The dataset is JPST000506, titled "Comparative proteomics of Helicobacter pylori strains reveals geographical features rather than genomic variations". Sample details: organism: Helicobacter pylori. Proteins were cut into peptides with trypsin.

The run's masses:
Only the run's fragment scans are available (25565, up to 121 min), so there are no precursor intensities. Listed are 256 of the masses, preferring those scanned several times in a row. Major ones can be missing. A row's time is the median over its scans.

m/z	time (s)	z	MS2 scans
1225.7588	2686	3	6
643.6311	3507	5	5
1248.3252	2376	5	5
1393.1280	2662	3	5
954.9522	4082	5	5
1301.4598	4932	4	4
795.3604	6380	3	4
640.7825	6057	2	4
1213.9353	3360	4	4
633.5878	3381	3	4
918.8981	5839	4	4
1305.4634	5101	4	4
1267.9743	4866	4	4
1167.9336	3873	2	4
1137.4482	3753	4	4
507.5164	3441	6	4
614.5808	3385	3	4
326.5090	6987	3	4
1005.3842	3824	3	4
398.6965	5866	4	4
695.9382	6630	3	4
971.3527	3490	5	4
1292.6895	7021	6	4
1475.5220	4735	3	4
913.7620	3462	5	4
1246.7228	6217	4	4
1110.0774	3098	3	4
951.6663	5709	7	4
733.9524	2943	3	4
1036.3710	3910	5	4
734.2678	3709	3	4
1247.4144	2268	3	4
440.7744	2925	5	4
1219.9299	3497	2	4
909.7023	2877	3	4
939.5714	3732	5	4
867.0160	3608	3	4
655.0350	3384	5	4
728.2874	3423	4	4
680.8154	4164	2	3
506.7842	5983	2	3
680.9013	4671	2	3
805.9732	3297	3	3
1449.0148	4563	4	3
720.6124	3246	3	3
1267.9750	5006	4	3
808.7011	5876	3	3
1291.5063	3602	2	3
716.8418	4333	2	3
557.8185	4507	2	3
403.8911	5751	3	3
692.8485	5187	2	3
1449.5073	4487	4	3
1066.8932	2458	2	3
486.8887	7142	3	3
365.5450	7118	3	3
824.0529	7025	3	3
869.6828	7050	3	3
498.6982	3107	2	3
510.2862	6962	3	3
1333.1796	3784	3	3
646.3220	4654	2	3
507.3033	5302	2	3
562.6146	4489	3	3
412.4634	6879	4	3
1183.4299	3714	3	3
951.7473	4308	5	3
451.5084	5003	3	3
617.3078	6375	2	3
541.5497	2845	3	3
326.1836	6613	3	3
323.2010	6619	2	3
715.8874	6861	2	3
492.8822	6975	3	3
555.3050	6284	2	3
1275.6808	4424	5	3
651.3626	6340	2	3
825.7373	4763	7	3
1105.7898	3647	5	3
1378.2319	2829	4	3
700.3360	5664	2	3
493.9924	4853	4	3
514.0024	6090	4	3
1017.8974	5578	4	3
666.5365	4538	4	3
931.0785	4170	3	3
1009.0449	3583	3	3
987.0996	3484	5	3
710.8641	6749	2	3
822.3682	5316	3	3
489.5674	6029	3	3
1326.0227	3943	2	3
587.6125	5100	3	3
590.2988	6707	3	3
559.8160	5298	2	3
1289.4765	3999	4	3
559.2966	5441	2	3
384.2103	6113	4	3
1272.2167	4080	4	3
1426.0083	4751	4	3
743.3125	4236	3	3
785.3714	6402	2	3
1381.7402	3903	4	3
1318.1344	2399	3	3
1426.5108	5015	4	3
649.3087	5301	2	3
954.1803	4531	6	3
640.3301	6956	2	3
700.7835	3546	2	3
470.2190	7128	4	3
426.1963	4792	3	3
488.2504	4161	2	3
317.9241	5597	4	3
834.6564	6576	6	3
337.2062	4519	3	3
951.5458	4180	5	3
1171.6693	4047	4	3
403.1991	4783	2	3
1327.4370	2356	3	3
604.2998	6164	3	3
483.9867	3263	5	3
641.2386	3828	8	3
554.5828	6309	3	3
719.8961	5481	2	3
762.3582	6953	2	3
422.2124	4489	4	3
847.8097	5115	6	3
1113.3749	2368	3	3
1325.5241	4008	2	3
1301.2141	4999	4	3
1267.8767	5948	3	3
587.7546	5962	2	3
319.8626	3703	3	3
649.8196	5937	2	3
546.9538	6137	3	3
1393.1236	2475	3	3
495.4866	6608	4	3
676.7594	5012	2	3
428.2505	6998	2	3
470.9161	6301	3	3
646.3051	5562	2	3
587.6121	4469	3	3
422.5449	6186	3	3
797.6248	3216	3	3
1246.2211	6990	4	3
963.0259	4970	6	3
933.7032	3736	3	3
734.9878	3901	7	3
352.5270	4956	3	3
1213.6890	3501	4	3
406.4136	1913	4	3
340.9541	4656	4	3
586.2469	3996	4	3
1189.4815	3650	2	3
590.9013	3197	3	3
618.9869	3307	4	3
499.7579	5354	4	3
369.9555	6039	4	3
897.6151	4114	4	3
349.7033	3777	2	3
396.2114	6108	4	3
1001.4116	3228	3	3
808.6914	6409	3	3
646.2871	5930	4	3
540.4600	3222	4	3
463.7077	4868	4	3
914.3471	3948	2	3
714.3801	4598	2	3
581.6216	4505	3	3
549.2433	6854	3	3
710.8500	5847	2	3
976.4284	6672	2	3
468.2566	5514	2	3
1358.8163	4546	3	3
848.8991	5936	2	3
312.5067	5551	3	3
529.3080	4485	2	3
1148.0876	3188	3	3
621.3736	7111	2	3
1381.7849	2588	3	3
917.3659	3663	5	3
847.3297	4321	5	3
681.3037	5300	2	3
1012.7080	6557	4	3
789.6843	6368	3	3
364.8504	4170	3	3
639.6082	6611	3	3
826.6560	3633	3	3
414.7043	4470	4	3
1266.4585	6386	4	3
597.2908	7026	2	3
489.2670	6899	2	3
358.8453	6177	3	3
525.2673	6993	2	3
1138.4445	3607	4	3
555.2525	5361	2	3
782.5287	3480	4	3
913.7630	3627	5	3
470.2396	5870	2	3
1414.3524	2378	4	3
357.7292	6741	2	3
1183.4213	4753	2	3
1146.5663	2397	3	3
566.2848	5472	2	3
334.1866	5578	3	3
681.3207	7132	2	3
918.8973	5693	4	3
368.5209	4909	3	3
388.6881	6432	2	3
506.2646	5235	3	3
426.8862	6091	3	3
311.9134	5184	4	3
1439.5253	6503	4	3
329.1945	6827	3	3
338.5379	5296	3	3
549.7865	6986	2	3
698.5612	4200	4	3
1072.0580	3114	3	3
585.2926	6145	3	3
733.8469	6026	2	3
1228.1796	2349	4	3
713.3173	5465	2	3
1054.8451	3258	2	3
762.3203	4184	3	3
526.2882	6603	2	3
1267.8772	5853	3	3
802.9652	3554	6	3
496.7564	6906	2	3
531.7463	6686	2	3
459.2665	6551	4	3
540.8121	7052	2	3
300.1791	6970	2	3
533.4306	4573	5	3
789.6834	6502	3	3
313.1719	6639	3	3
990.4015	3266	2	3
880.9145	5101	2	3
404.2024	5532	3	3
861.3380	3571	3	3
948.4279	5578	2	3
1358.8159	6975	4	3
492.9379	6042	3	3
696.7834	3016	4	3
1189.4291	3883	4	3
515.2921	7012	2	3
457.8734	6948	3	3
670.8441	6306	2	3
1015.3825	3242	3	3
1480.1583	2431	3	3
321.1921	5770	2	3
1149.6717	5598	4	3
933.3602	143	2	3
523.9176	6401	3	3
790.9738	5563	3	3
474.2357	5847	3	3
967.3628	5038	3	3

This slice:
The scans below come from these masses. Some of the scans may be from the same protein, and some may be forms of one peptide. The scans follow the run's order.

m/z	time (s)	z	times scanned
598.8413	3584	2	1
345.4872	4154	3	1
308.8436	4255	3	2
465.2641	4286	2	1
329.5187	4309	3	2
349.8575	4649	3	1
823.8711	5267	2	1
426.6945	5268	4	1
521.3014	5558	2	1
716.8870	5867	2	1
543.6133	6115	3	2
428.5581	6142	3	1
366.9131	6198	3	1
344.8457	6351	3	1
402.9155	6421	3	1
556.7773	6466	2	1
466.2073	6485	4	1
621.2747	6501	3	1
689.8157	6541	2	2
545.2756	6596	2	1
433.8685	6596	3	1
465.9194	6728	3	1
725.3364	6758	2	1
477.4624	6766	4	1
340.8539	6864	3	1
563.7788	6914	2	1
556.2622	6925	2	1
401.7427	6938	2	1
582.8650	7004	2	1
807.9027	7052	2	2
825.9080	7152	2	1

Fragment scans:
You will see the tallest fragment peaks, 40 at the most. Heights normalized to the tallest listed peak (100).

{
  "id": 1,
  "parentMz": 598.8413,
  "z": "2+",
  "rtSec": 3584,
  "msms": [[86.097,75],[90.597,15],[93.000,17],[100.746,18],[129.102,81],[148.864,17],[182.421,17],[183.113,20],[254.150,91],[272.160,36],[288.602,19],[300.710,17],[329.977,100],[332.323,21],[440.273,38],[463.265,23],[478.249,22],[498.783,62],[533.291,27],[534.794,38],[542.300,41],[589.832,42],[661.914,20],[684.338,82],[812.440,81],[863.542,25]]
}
Marked peaks: y3 (440.273), y5 (684.338), y6 (812.440), y7++ (463.265), y8++ (498.783), y9++ (542.300), b3 (272.160), y1-H2O (129.102), y9-H2O++ (533.291), b2-H2O (183.113), b3-H2O (254.150), precursor-H2O++ (589.832), imm. L/I (86.097)
First choice: ISAIKDEHRK (confidence 99%)
From: Phosphogluconate dehydratase (edd, P56111)

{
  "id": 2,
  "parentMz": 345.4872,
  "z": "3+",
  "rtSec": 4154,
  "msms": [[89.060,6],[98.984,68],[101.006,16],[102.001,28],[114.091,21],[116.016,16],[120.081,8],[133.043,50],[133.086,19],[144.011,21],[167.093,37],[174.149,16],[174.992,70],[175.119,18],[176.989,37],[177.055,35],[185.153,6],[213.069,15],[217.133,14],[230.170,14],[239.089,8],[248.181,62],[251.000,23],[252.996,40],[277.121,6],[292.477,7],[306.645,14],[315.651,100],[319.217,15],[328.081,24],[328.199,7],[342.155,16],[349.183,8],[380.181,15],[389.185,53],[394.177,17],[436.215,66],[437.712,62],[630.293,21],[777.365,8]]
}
Marked peaks: y1 (175.119), y3 (349.183), y4 (436.215), y5 (630.293), y5++ (315.651), y6 (777.365), y6++ (389.185), y7++ (437.712), y5-H2O++ (306.645), y6-H2O++ (380.181), a1 (133.043), imm. F (120.081)
First choice: C[+57.0215]PFH[+57.0215]SSSR (confidence 90%)
From: Catalase (katA, P77872)

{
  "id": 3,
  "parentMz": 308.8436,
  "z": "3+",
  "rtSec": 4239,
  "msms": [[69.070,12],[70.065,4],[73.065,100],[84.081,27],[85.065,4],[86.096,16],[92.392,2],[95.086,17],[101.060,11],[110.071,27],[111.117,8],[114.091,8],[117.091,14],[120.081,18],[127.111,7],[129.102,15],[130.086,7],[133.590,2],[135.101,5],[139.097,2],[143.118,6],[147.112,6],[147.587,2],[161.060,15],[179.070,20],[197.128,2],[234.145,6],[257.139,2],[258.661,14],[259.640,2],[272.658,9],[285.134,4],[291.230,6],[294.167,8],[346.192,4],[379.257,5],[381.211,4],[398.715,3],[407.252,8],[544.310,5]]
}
Marked peaks: y1 (147.112), y2 (234.145), y3 (381.211), y4++ (259.640), b2 (294.167), b2++ (147.587), b3 (407.252), b4 (544.310), b4++ (272.658), b5++ (346.192), y1-H2O (129.102), y1-NH3 (130.086), a3 (379.257), imm. K-NH3 (84.081), imm. L/I (86.096), imm. H (110.071), imm. F (120.081)
First choice: RHLHFSK (confidence 98%)
From: ABC transporter ATP-binding protein (EC574_00560, A0A438S440)

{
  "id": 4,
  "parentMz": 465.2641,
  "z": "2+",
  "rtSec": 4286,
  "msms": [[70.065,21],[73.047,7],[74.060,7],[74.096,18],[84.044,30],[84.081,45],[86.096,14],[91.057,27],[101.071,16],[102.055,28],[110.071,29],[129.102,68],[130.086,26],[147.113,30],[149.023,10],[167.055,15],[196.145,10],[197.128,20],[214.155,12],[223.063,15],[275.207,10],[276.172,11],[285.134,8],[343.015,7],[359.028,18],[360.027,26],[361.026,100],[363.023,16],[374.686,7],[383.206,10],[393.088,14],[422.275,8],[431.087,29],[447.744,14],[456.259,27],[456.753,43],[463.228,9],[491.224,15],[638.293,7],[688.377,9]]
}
Marked peaks: y1 (147.113), y2 (275.207), y3 (422.275), y5 (688.377), y1-H2O (129.102), y1-NH3 (130.086), b4-NH3 (491.224), b5-NH3 (638.293), b6-H2O++ (383.206), a1 (101.071), a2 (214.155), precursor-H2O++ (456.259), precursor-NH3++ (456.753), imm. E-H2O (84.044), imm. K-NH3 (84.081), imm. L/I (86.096), imm. E (102.055), imm. H (110.071)
First choice: QLEHFKK (confidence 95%)
From: Catalase (katA, P77872)

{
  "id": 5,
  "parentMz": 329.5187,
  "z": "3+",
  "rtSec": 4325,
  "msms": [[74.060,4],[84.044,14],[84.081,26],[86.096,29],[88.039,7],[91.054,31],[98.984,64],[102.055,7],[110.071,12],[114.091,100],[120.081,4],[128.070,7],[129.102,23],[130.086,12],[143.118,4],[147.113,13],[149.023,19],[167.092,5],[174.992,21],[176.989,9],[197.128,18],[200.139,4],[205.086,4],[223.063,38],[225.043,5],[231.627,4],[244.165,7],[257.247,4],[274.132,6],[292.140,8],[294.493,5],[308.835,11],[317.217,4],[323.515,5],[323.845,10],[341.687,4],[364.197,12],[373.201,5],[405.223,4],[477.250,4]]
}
Marked peaks: no ion series assigned
First choice: unidentified

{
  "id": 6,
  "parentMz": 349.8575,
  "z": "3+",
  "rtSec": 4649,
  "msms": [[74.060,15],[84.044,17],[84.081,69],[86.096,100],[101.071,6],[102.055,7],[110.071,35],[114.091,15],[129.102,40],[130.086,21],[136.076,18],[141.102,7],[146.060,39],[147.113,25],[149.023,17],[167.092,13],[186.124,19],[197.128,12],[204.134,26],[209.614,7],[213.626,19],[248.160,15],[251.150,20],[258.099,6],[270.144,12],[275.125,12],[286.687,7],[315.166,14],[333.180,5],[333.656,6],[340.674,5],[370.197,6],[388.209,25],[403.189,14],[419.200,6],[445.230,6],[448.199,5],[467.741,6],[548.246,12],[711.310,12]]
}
Marked peaks: y1 (147.113), y1++ (74.060), y2 (333.180), y2++ (167.092), y3 (448.199), y7++ (467.741), b2 (251.150), b3 (388.209), y1-H2O (129.102), y1-NH3 (130.086), y2-H2O (315.166), b3-H2O (370.197), internal-HH (275.125), imm. K-NH3 (84.081), imm. L/I (86.096), imm. H (110.071)
First choice: LHHLVDE[+57.0215]K (confidence 90%)
From: Bifunctional DNA-directed RNA polymerase subunit beta-beta' (rpoBC, O25806)

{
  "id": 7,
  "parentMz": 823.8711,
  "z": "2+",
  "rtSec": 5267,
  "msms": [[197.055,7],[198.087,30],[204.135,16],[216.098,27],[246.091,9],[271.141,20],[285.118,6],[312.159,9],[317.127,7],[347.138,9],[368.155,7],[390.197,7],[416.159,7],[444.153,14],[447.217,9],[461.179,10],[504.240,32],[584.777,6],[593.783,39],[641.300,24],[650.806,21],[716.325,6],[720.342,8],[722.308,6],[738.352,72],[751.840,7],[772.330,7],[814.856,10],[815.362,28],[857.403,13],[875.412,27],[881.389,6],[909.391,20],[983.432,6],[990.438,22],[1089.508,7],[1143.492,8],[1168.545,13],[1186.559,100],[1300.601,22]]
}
Marked peaks: y2 (204.135), y4 (390.197), y5 (447.217), y6 (504.240), y7 (641.300), y8 (738.352), y9 (875.412), y10 (990.438), y11 (1089.508), y12 (1186.559), y12++ (593.783), y13 (1300.601), y13++ (650.806), y14++ (716.325), y15++ (751.840), b3 (216.098), b4 (347.138), b5 (461.179), b8 (772.330), b9 (909.391), b11 (1143.492), b15++ (722.308), y8-H2O (720.342), y9-H2O (857.403), y12-H2O (1168.545), y12-H2O++ (584.777), b3-H2O (198.087), b5-NH3 (444.153), a9 (881.389), precursor-NH3++ (815.362), internal-MN (246.091), internal-AMN (317.127)
First choice: GSAMNPVDHPHGGGEGK (confidence 99%)
From: Large ribosomal subunit protein uL2 (rplB, P56030)

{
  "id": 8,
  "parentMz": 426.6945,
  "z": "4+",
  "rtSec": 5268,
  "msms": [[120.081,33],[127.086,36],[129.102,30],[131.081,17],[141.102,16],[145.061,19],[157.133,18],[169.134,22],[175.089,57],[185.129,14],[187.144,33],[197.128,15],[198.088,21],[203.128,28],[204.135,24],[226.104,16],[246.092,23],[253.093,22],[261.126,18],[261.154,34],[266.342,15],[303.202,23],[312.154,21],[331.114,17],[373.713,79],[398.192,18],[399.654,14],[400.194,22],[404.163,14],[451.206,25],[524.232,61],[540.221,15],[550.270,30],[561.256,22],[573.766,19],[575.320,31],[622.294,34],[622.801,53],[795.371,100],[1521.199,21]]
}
Marked peaks: no ion series assigned
First choice: unknown

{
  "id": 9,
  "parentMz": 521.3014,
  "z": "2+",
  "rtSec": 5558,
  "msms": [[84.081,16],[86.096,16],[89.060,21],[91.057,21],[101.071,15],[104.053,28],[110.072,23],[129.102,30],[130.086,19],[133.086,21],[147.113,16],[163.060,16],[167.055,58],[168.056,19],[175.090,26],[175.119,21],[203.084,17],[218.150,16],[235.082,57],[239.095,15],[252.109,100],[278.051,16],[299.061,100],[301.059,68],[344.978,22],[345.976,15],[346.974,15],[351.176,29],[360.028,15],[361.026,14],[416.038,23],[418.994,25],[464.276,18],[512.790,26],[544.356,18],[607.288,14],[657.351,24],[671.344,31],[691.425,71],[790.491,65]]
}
Marked peaks: y1 (175.119), y5 (544.356), y6 (691.425), y7 (790.491), y8++ (464.276), b2 (252.109), b3 (351.176), b2-NH3 (235.082), precursor-NH3++ (512.790), imm. K-NH3 (84.081), imm. L/I (86.096), imm. H (110.072)
First choice: NHVFLAGKR (confidence 99%)
From: Diaminopimelate epimerase (dapF, A0ABD4B6E4)

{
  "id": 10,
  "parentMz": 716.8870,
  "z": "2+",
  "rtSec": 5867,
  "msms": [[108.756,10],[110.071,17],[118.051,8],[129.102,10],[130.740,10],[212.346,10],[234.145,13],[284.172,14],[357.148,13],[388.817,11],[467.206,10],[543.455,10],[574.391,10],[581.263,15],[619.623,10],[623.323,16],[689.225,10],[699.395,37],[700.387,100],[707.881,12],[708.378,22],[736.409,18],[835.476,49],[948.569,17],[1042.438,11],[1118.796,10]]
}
Marked peaks: y2 (284.172), y5 (623.323), y6 (736.409), y7 (835.476), y8 (948.569), b3 (357.148), y1-H2O (129.102), b4-H2O (467.206), b5-NH3 (581.263), precursor-H2O++ (707.881), precursor-NH3++ (708.378), imm. H (110.071)
First choice: QNNQIVITTHHK (confidence 99%)
From: a variant or close relative of Endonuclease MutS2 (mutS2, O25338)

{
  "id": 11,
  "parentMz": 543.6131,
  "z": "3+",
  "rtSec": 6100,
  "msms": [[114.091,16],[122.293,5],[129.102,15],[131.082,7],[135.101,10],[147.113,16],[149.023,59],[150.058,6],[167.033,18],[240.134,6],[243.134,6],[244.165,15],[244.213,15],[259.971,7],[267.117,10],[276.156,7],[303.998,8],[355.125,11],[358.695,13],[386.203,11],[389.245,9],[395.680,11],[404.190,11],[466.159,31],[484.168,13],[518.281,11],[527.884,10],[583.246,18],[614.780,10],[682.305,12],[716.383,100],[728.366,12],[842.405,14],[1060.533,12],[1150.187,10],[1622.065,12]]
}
Marked peaks: y1 (147.113), y2 (276.156), y4 (518.281), y6 (716.383), y6++ (358.695), b7 (728.366), b8 (842.405), y1-H2O (129.102)
First choice: KANQGTQNAPTLEEK (confidence 90%)
From: Plasminogen-binding protein PgbA (pgbA, O25249)

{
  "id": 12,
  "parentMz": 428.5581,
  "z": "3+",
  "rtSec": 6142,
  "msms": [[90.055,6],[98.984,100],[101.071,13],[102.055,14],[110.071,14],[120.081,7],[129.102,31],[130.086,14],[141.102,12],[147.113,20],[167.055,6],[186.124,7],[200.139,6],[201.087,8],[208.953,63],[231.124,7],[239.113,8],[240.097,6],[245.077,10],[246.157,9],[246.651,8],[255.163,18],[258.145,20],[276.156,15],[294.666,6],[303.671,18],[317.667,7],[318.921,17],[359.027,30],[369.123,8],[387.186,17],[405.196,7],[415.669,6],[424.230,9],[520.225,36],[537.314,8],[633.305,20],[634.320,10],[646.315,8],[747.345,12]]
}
Marked peaks: y1 (147.113), y2 (276.156), y3 (405.196), y4 (520.225), y5 (633.305), y6 (747.345), b1 (186.124), b3 (424.230), b4 (537.314), y1-H2O (129.102), y1-NH3 (130.086), y2-H2O (258.145), y3-H2O (387.186), b5-NH3++ (317.667), imm. E (102.055), imm. H (110.071)
First choice: [+57.0215]-KHTLNLDEEK (confidence 65%); else K[+57.0215]HTLNLDEEK (confidence 5%)
The fragments leave the site open.
From: M3 family oligoendopeptidase (F7218_01730, A0A7K1NZH6), if the peptide is right

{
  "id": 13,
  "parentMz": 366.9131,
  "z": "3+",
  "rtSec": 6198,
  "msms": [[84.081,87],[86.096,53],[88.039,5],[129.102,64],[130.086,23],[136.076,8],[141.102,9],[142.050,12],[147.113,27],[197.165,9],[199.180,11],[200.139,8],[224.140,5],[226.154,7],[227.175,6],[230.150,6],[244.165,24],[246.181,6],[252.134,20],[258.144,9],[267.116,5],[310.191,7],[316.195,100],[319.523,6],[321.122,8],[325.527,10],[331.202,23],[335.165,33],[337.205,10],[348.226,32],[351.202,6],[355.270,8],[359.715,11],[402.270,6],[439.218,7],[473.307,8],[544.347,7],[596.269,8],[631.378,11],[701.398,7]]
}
Marked peaks: y1 (147.113), y2 (244.165), y4 (473.307), y5 (544.347), y6 (631.378), y6++ (316.195), b3 (355.270), y1-H2O (129.102), y1-NH3 (130.086), y2-H2O (226.154), imm. K-NH3 (84.081), imm. L/I (86.096)
First choice: KIILSATKPK (confidence 98%)
From: Methyltransferase (DB721_07075, A0A7Z6SQT4)

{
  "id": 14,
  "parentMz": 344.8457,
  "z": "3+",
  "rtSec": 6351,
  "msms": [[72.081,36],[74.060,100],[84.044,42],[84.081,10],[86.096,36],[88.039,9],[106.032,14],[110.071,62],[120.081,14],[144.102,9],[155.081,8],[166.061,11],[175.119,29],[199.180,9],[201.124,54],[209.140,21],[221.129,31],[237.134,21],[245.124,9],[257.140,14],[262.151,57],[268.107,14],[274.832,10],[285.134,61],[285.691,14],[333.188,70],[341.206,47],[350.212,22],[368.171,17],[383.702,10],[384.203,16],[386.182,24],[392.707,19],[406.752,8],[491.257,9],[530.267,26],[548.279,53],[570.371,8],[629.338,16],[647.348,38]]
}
Marked peaks: y1 (175.119), y2 (262.151), y3 (333.188), y5 (491.257), y6 (548.279), y7 (647.348), y8++ (392.707), b3 (386.182), y2-NH3 (245.124), y6-H2O (530.267), y7-H2O (629.338), y8-H2O++ (383.702), b3-H2O (368.171), a1 (74.060), a2 (221.129), internal-HV-CO (209.140), internal-HV (237.134), internal-FH-CO (257.140), internal-FH (285.134), internal-FHV (384.203), imm. V (72.081), imm. H (110.071), imm. F (120.081)
First choice: TFHVGGTASR (confidence 99%)
From: Bifunctional DNA-directed RNA polymerase subunit beta-beta' (rpoBC, O25806)

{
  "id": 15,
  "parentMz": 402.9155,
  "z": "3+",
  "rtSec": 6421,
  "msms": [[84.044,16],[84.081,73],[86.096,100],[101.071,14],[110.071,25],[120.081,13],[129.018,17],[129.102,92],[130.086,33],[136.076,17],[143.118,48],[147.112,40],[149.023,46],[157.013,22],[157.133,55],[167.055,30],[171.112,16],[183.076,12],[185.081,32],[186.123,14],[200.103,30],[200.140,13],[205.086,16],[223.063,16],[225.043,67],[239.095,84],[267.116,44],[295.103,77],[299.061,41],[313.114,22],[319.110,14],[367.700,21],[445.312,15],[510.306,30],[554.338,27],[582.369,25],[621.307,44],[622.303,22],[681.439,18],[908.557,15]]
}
Marked peaks: y1 (147.112), y3 (445.312), y4 (582.369), y5 (681.439), y7 (908.557), y9++ (554.338), b2 (171.112), y1-H2O (129.102), y1-NH3 (130.086), y8-NH3++ (510.306), a2 (143.118), imm. Q-NH3 (84.044), imm. K-NH3 (84.081), imm. L/I (86.096), imm. Q (101.071), imm. H (110.071)
First choice: VAQNIVHK[+57.0215]LK (confidence 65%); else VAQNIVH[+57.0215]KLK (confidence 10%)
The fragments leave the site open.
From: Tumor necrosis factor alpha-inducing protein (F7218_05740, A0A7K1P0X1), if the peptide is right

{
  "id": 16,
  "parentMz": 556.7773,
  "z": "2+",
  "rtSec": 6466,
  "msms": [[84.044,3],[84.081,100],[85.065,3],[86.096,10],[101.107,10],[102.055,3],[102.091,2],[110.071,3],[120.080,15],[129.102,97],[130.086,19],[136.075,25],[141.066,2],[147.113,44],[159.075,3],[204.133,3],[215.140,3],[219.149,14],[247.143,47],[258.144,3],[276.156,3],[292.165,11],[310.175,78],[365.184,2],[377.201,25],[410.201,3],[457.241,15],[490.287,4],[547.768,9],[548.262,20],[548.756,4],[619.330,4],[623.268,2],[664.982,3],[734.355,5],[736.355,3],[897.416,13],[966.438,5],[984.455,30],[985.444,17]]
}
Marked peaks: y1 (147.113), y2 (276.156), y3 (377.201), y4 (490.287), y5 (619.330), y6 (734.355), y7 (897.416), y8 (984.455), b5 (623.268), b6 (736.355), b8 (966.438), y1-H2O (129.102), y1-NH3 (130.086), y2-H2O (258.144), b7-H2O++ (410.201), a1 (101.107), precursor-H2O++ (547.768), precursor-NH3++ (548.262), imm. E-H2O (84.044), imm. K-NH3 (84.081), imm. L/I (86.096), imm. E (102.055), imm. Y (136.075)
First choice: KSYDEITEK (confidence 99%)
From: a variant or close relative of DNA-directed RNA polymerase subunit alpha (rpoA, P56001)

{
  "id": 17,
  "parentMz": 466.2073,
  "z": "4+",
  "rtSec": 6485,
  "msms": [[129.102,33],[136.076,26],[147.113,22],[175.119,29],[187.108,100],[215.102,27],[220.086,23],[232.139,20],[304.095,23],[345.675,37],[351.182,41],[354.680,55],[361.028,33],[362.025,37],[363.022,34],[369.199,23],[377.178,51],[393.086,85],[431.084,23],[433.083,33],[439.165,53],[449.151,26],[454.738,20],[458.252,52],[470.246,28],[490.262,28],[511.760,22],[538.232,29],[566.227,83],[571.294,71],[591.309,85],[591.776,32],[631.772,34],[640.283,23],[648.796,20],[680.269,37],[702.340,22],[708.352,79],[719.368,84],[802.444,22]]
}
Marked peaks: y1 (175.119), y2 (232.139), y3 (369.199), y4 (470.246), y5 (571.294), y6 (708.352), y6++ (354.680), y8++ (454.738), y9++ (511.760), y10++ (591.776), y11++ (648.796), b3 (304.095), b5 (566.227), b6 (680.269), y6-H2O++ (345.675), y11-NH3++ (640.283), b4-H2O (449.151), a5 (538.232), imm. Y (136.076)
First choice: M[+15.9949]S[-18.0106]SYVNC[+57.0215]NTVHTTHGR (confidence 45%); else M[+15.9949]SS[-18.0106]YVNC[+57.0215]NTVHTTHGR (confidence 45%)
The fragments leave the site open.
From: OorB subunit of 2-oxoglutarate:acceptor oxidoreductase (oorB, O68229)

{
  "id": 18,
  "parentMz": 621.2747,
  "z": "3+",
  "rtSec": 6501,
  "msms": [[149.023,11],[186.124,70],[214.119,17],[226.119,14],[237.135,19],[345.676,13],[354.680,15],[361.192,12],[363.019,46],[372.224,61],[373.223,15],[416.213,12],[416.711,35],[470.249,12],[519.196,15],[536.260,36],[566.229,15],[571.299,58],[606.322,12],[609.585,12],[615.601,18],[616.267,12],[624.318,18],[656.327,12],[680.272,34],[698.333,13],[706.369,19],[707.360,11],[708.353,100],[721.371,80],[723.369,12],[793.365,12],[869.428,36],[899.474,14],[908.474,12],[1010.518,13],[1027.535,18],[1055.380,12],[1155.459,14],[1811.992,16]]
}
Marked peaks: y4 (470.249), y5 (571.299), y6 (708.353), y6++ (354.680), y8 (908.474), y12++ (698.333), b5 (566.229), b6 (680.272), b9 (1055.380), y6-H2O++ (345.676), precursor-NH3+++ (615.601)
First choice: M[+15.9949]S[-18.0106]SYVNC[+57.0215]NTVHTTHGR (confidence 45%); else M[+15.9949]SS[-18.0106]YVNC[+57.0215]NTVHTTHGR (confidence 45%)
The fragments leave the site open.
From: OorB subunit of 2-oxoglutarate:acceptor oxidoreductase (oorB, O68229)

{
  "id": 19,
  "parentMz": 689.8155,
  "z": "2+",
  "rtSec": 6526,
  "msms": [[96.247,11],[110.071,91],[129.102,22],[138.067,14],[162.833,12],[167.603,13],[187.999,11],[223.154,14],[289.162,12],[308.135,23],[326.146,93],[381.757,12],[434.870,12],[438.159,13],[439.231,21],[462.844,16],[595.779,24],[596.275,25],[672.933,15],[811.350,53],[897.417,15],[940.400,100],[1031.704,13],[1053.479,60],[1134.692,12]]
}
Marked peaks: y2 (289.162), y6 (811.350), y7 (940.400), y8 (1053.479), y9++ (595.779), b3 (326.146), b4 (439.231), b3-H2O (308.135), imm. H (110.071), y9++ M+1 (596.275)
First choice: TSHIEYETENR (confidence 99%)
From: Elongation factor Tu (tuf, P56003)

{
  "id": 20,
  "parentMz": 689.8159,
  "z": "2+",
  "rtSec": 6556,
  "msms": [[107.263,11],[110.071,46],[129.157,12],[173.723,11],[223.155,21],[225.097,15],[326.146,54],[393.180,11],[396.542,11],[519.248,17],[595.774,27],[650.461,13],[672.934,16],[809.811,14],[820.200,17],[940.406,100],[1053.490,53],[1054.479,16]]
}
Same precursor as scan 19. The peaks in common include scan 19's b3, y7, y8 and y9++.
Marked peaks: y4 (519.248), y7 (940.406), y8 (1053.490), y9++ (595.774), b3 (326.146), internal-SH (225.097), imm. H (110.071)
First choice: TSHIEYETENR (confidence 90%)
From: Elongation factor Tu (tuf, P56003)

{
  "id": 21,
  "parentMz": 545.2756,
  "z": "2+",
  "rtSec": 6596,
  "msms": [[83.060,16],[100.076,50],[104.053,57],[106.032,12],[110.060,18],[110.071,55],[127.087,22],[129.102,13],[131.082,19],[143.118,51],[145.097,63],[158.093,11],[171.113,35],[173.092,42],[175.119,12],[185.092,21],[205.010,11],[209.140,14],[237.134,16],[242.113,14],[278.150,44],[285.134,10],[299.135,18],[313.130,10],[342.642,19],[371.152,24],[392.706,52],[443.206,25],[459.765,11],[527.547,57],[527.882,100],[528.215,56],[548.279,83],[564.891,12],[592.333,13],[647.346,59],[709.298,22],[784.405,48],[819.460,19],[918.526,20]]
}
Marked peaks: y1 (175.119), y6 (548.279), y7 (647.346), y8 (784.405), y8++ (392.706), b3 (443.206), y1-NH3 (158.093), a1 (131.082), a2 (278.150), imm. H (110.071)
First choice: [+57.0215]-TFHVGGTASR (confidence 30%)
From: Bifunctional DNA-directed RNA polymerase subunit beta-beta' (rpoBC, O25806), if the peptide is right

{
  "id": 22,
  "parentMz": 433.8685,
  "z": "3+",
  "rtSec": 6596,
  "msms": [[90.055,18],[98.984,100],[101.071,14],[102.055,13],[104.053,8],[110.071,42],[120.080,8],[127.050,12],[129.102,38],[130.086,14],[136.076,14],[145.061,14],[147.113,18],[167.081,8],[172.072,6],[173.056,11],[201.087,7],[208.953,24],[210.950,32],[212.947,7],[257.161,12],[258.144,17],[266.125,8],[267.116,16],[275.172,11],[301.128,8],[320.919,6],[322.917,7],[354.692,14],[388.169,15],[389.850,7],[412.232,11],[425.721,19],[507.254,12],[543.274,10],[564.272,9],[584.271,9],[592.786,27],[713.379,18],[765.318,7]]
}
Marked peaks: y1 (147.113), y2 (275.172), y3 (412.232), y4 (543.274), y6 (713.379), y7++ (425.721), y8++ (507.254), y9++ (564.272), y10++ (592.786), b2 (173.056), y1-H2O (129.102), y1-NH3 (130.086), y2-H2O (257.161), y2-NH3 (258.144), y10-NH3++ (584.271), a2 (145.061), internal-GN (172.072), internal-HQ (266.125), internal-YH (301.128), imm. Q (101.071), imm. M (104.053), imm. H (110.071), imm. Y (136.076)
First choice: N[+0.9840]GNYHGIMHQK (confidence 98%)
From: a variant or close relative of phospholipase D (pld, A0A377RMW2)

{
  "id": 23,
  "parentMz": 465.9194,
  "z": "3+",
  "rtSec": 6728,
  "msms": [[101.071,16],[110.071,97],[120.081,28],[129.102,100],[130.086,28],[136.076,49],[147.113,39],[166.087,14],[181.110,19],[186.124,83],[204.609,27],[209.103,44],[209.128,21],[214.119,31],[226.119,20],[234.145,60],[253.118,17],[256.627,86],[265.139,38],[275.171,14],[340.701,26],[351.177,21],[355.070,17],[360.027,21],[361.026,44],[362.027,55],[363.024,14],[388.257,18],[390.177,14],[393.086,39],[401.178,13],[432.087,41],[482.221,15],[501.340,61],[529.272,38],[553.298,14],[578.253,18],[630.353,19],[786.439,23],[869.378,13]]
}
Marked peaks: y1 (147.113), y2 (234.145), y7 (786.439), b2 (209.103), b4 (351.177), b5 (482.221), y1-H2O (129.102), y1-NH3 (130.086), y3-H2O++ (166.087), a2 (181.110), internal-AAA (214.119), internal-PQVLD (553.298), imm. Q (101.071), imm. H (110.071)
First choice: HAAAMKPQVLDSK (confidence 99%)
From: Elongation factor Ts (tsf, A0AB37V111)

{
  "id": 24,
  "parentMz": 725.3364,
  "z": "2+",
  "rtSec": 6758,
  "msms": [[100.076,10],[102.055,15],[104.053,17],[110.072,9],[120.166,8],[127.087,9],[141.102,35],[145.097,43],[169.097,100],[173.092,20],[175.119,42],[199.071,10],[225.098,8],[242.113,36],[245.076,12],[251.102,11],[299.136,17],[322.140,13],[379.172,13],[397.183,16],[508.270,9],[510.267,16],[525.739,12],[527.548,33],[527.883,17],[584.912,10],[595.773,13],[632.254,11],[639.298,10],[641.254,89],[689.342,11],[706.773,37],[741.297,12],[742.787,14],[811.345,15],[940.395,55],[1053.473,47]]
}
Relative to scan 20, the neutral mass is about 71.04 Da heavier. Shared peaks include scan 20's y7, y8 and y9++. Shifted by that mass: that scan's b3 to 397.183 (b4 here).
Marked peaks: y1 (175.119), y6 (811.345), y7 (940.395), y8 (1053.473), y9++ (595.773), b2 (173.092), b4 (397.183), b5 (510.267), b6 (639.298), b3-H2O (242.113), b4-H2O (379.172), a2 (145.097), imm. E (102.055), imm. H (110.072)
First choice: ATSHIEYETENR (confidence 99%)
From: Elongation factor Tu (tuf, P56003)

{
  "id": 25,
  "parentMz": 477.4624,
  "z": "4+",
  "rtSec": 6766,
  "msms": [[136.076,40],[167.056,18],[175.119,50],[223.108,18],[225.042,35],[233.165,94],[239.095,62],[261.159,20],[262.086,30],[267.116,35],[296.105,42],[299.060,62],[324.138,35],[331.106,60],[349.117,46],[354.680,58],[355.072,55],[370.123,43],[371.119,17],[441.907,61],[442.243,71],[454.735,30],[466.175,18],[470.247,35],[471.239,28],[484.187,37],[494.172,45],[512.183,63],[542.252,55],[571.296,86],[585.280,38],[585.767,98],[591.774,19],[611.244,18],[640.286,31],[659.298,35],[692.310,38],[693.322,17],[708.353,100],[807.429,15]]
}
Marked peaks: y1 (175.119), y4 (470.247), y5 (571.296), y6 (708.353), y6++ (354.680), y7 (807.429), y8++ (454.735), y10++ (591.774), b2 (262.086), b3 (349.117), b4 (512.183), b5 (611.244), y11-NH3++ (640.286), b3-H2O (331.106), b4-H2O (494.172), a4 (484.187), imm. Y (136.076)
First choice: [+43.0058]-MSSYVNC[+57.0215]NTVHTTHGR (confidence 85%)
From: OorB subunit of 2-oxoglutarate:acceptor oxidoreductase (oorB, O68229)

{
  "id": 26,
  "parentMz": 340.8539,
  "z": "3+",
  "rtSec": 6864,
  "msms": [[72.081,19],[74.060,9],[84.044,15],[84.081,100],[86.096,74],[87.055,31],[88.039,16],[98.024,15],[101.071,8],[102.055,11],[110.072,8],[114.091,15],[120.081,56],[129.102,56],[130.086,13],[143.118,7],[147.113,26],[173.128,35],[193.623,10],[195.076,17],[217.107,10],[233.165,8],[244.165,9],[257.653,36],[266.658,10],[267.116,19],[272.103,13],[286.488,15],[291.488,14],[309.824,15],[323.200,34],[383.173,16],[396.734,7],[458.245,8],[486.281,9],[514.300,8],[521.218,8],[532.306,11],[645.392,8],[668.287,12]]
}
Marked peaks: y1 (147.113), y1++ (74.060), y4 (532.306), y4++ (266.658), y5 (645.392), y5++ (323.200), y6++ (396.734), y1-H2O (129.102), y1-NH3 (130.086), y3-NH3++ (193.623), y4-H2O (514.300), y4-H2O++ (257.653), a1 (87.055), imm. E-H2O (84.044), imm. K-NH3 (84.081), imm. L/I (86.096), imm. Q (101.071), imm. E (102.055), imm. F (120.081)
First choice: NNFLEQKK (confidence 95%)
From: Bifunctional DNA-directed RNA polymerase subunit beta-beta' (rpoBC, O25806)

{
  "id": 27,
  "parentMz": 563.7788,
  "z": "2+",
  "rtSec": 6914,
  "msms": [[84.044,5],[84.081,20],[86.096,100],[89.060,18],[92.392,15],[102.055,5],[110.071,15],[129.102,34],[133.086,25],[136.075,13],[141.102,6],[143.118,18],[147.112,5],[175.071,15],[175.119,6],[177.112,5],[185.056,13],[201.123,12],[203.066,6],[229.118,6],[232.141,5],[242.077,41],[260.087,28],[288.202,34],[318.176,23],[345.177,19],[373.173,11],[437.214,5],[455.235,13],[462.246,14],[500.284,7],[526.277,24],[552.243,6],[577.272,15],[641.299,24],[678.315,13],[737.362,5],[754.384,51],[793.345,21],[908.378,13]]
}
Marked peaks: y1 (147.112), y3 (455.235), y4 (526.277), y5 (641.299), y6 (754.384), b2 (203.066), b3 (260.087), b4 (373.173), y1-H2O (129.102), y6-NH3 (737.362), b2-H2O (185.056), b3-H2O (242.077), a2 (175.071), a4 (345.177), internal-LD-CO (201.123), internal-LD (229.118), imm. K-NH3 (84.081), imm. L/I (86.096), imm. H (110.071)
First choice: DSGILDAH[+57.0215]NK (confidence 55%)
From: a variant or close relative of 3-oxoacyl-[acyl-carrier-protein] synthase 2 (AM496_03535, A0ABD4B6A9), if the peptide is right

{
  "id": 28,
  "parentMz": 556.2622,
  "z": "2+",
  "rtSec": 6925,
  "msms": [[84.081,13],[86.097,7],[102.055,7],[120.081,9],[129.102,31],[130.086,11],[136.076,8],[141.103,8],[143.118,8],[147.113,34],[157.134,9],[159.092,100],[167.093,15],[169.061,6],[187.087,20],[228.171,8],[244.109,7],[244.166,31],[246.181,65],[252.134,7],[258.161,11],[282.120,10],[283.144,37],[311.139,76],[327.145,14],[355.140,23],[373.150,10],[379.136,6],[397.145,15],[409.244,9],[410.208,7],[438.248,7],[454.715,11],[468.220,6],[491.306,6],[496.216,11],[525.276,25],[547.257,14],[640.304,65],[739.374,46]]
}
Marked peaks: y1 (147.113), y2 (244.166), y3 (438.248), y4 (525.276), y5 (640.304), y6 (739.374), b3 (373.150), y1-H2O (129.102), y1-NH3 (130.086), y7-NH3++ (454.715), b2-H2O (169.061), b3-H2O (355.140), a1 (102.055), precursor-H2O++ (547.257), internal-GW (244.109), internal-SH[+57.0215] (282.120), internal-DSH[+57.0215]-H2O (379.136), internal-DSH[+57.0215] (397.145), internal-VDSH[+57.0215] (496.216), imm. K-NH3 (84.081), imm. W (159.092)
First choice: EGWVDSH[+57.0215]PK (confidence 90%)
From: M3 family oligoendopeptidase (F7218_01730, A0A7K1NZH6)

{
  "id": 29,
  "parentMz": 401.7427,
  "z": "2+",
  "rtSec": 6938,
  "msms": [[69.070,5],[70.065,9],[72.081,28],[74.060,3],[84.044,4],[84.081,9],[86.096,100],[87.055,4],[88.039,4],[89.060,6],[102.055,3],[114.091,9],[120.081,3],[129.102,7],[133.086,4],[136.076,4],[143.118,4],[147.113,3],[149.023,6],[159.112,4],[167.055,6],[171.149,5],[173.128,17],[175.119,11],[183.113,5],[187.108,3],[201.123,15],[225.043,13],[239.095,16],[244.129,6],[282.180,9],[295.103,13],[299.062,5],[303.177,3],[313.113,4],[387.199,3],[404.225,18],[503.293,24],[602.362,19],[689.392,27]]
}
Marked peaks: y1 (175.119), y2 (303.177), y3 (404.225), y4 (503.293), y5 (602.362), y6 (689.392), b2 (201.123), y3-NH3 (387.199), b2-H2O (183.113), b3-H2O (282.180), a2 (173.128), internal-SV-CO (159.112), internal-SV (187.108), imm. V (72.081), imm. T (74.060), imm. Q-NH3 (84.044), imm. L/I (86.096)
First choice: ISVVTQR (confidence 99%)
From: ABC transporter ATP-binding protein (HG562_02060, A0AAE7PEM3)

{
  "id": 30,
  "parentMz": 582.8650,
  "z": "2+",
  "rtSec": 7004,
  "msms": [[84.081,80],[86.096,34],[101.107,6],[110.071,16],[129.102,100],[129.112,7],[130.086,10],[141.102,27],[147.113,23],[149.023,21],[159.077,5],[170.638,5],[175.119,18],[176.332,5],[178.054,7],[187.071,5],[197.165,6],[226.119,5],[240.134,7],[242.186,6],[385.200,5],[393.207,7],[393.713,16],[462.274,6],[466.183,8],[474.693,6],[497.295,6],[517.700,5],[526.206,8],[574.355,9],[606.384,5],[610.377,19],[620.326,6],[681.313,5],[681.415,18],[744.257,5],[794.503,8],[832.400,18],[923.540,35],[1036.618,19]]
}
Marked peaks: y1 (175.119), y3 (497.295), y4 (610.377), y5 (681.415), y6 (794.503), y7 (923.540), y7++ (462.274), y8 (1036.618), b2 (242.186), a1 (101.107), precursor-NH3++ (574.355), imm. K-NH3 (84.081), imm. L/I (86.096), imm. H (110.071), imm. R (129.112)
First choice: KLELALH[+57.0215]KR (confidence 55%); else KLELALHK[+57.0215]R (confidence 20%)
The fragments leave the site open.
From: Putative biopolymer transport protein ExbB-like 2 (HP_1445, O25986) (or a close relative), if the peptide is right

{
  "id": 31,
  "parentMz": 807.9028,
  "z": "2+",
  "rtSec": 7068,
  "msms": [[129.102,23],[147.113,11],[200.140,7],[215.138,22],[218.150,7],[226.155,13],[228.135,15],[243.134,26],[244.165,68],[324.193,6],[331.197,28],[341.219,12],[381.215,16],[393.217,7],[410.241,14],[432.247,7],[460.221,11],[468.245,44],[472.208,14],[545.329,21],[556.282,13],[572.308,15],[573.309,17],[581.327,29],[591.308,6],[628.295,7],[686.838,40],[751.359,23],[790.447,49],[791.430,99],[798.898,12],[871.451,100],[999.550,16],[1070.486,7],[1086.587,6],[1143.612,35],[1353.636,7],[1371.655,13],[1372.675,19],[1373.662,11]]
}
Marked peaks: y1 (147.113), y2 (244.165), y3 (331.197), y4 (432.247), y5 (545.329), y8 (871.451), y9 (999.550), y10 (1086.587), y11 (1143.612), y11++ (572.308), y13 (1372.675), y13++ (686.838), y14++ (751.359), b2 (243.134), b4 (472.208), b10 (1070.486), b13 (1371.655), y1-H2O (129.102), y2-H2O (226.155), b13-H2O (1353.636), a2 (215.138), precursor-H2O++ (798.898), internal-PNDLTS (628.295)
First choice: LENDGSKPNDLTSPK (confidence 99%)
From: Outer membrane protein assembly factor BamA (bamA, O25369)

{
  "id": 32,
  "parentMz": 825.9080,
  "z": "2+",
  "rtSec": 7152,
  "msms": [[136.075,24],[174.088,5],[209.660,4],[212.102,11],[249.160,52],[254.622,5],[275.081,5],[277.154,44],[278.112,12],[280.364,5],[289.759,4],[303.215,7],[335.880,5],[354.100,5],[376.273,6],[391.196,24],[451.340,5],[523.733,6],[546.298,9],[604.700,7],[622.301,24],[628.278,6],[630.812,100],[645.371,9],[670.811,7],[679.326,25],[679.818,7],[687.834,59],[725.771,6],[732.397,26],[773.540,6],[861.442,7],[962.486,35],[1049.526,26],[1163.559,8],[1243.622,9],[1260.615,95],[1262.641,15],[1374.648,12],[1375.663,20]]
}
Marked peaks: y2 (303.215), y4 (546.298), y5 (645.371), y6 (732.397), y7 (861.442), y8 (962.486), y9 (1049.526), y10 (1163.559), y11 (1260.615), y11++ (630.812), y12 (1374.648), y12++ (687.834), b2 (277.154), b3 (391.196), y11-NH3++ (622.301), y12-NH3++ (679.326), a2 (249.160), internal-NP (212.102), internal-YN (278.112), imm. Y (136.075)
First choice: IYNPNSTESVNERK (confidence 99%)
From: Ribonucleoside-diphosphate reductase subunit beta (nrdB, P55983)

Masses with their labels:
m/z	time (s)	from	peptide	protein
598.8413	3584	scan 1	ISAIKDEHRK	edd
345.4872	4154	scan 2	C[+57.0215]PFH[+57.0215]SSSR	katA
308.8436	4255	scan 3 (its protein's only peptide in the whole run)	RHLHFSK	ABC transporter ATP-binding protein (A0A438S440) (rests on one peptide)
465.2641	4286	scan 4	QLEHFKK	katA
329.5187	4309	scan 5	not assigned	-
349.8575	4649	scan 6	LHHLVDE[+57.0215]K	rpoBC
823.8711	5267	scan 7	GSAMNPVDHPHGGGEGK	rplB
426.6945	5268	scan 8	not assigned	-
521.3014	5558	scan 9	NHVFLAGKR	dapF
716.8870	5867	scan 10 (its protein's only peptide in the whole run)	QNNQIVITTHHK	a variant or close relative of mutS2 (rests on one peptide)
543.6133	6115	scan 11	KANQGTQNAPTLEEK	pgbA
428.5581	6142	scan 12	[+57.0215]-KHTLNLDEEK (uncertain)	M3 family oligoendopeptidase (A0A7K1NZH6), if the peptide is right
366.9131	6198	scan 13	KIILSATKPK	Methyltransferase (A0A7Z6SQT4)
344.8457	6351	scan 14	TFHVGGTASR	rpoBC
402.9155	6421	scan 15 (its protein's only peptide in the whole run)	VAQNIVHK[+57.0215]LK (uncertain)	Tumor necrosis factor alpha-inducing protein (A0A7K1P0X1), if the peptide is right (rests on one peptide)
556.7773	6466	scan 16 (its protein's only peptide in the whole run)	KSYDEITEK	a variant or close relative of rpoA (rests on one peptide)
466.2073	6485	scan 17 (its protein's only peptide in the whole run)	M[+15.9949]S[-18.0106]SYVNC[+57.0215]NTVHTTHGR (site uncertain)	oorB (rests on one peptide)
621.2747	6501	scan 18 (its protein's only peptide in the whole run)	M[+15.9949]S[-18.0106]SYVNC[+57.0215]NTVHTTHGR (site uncertain)	oorB (rests on one peptide)
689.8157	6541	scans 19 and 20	TSHIEYETENR	tuf
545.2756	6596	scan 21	[+57.0215]-TFHVGGTASR (only a guess)	rpoBC, if the peptide is right
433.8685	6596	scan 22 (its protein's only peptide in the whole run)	N[+0.9840]GNYHGIMHQK	a variant or close relative of pld (rests on one peptide)
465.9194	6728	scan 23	HAAAMKPQVLDSK	tsf
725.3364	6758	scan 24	ATSHIEYETENR	tuf
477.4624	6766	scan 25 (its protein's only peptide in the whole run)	[+43.0058]-MSSYVNC[+57.0215]NTVHTTHGR	oorB (rests on one peptide)
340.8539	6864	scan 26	NNFLEQKK	rpoBC
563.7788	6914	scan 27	DSGILDAH[+57.0215]NK (uncertain)	a variant or close relative of 3-oxoacyl-[acyl-carrier-protein] synthase 2 (A0ABD4B6A9), if the peptide is right
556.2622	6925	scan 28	EGWVDSH[+57.0215]PK	M3 family oligoendopeptidase (A0A7K1NZH6)
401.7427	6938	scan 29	ISVVTQR	ABC transporter ATP-binding protein (A0AAE7PEM3)
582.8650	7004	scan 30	KLELALH[+57.0215]KR (uncertain)	HP_1445 (or a close relative), if the peptide is right
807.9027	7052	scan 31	LENDGSKPNDLTSPK	bamA
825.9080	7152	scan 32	IYNPNSTESVNERK	nrdB

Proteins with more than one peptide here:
- Scans 2 and 4: 2 peptides of Catalase (katA, P77872). These scans cover residues 361-368 and 464-470 of its 505 residues.
- Scans 6, 14 and 26: 3 peptides of Bifunctional DNA-directed RNA polymerase subunit beta-beta' (rpoBC, O25806). These scans cover residues 1044-1051, 1267-1274 and 2299-2308 of its 2890 residues. Scan 21 may belong here too.
- Scans 19, 20 and 24: 2 peptides of Elongation factor Tu (tuf, P56003). These scans cover residues 64-75 of its 399 residues.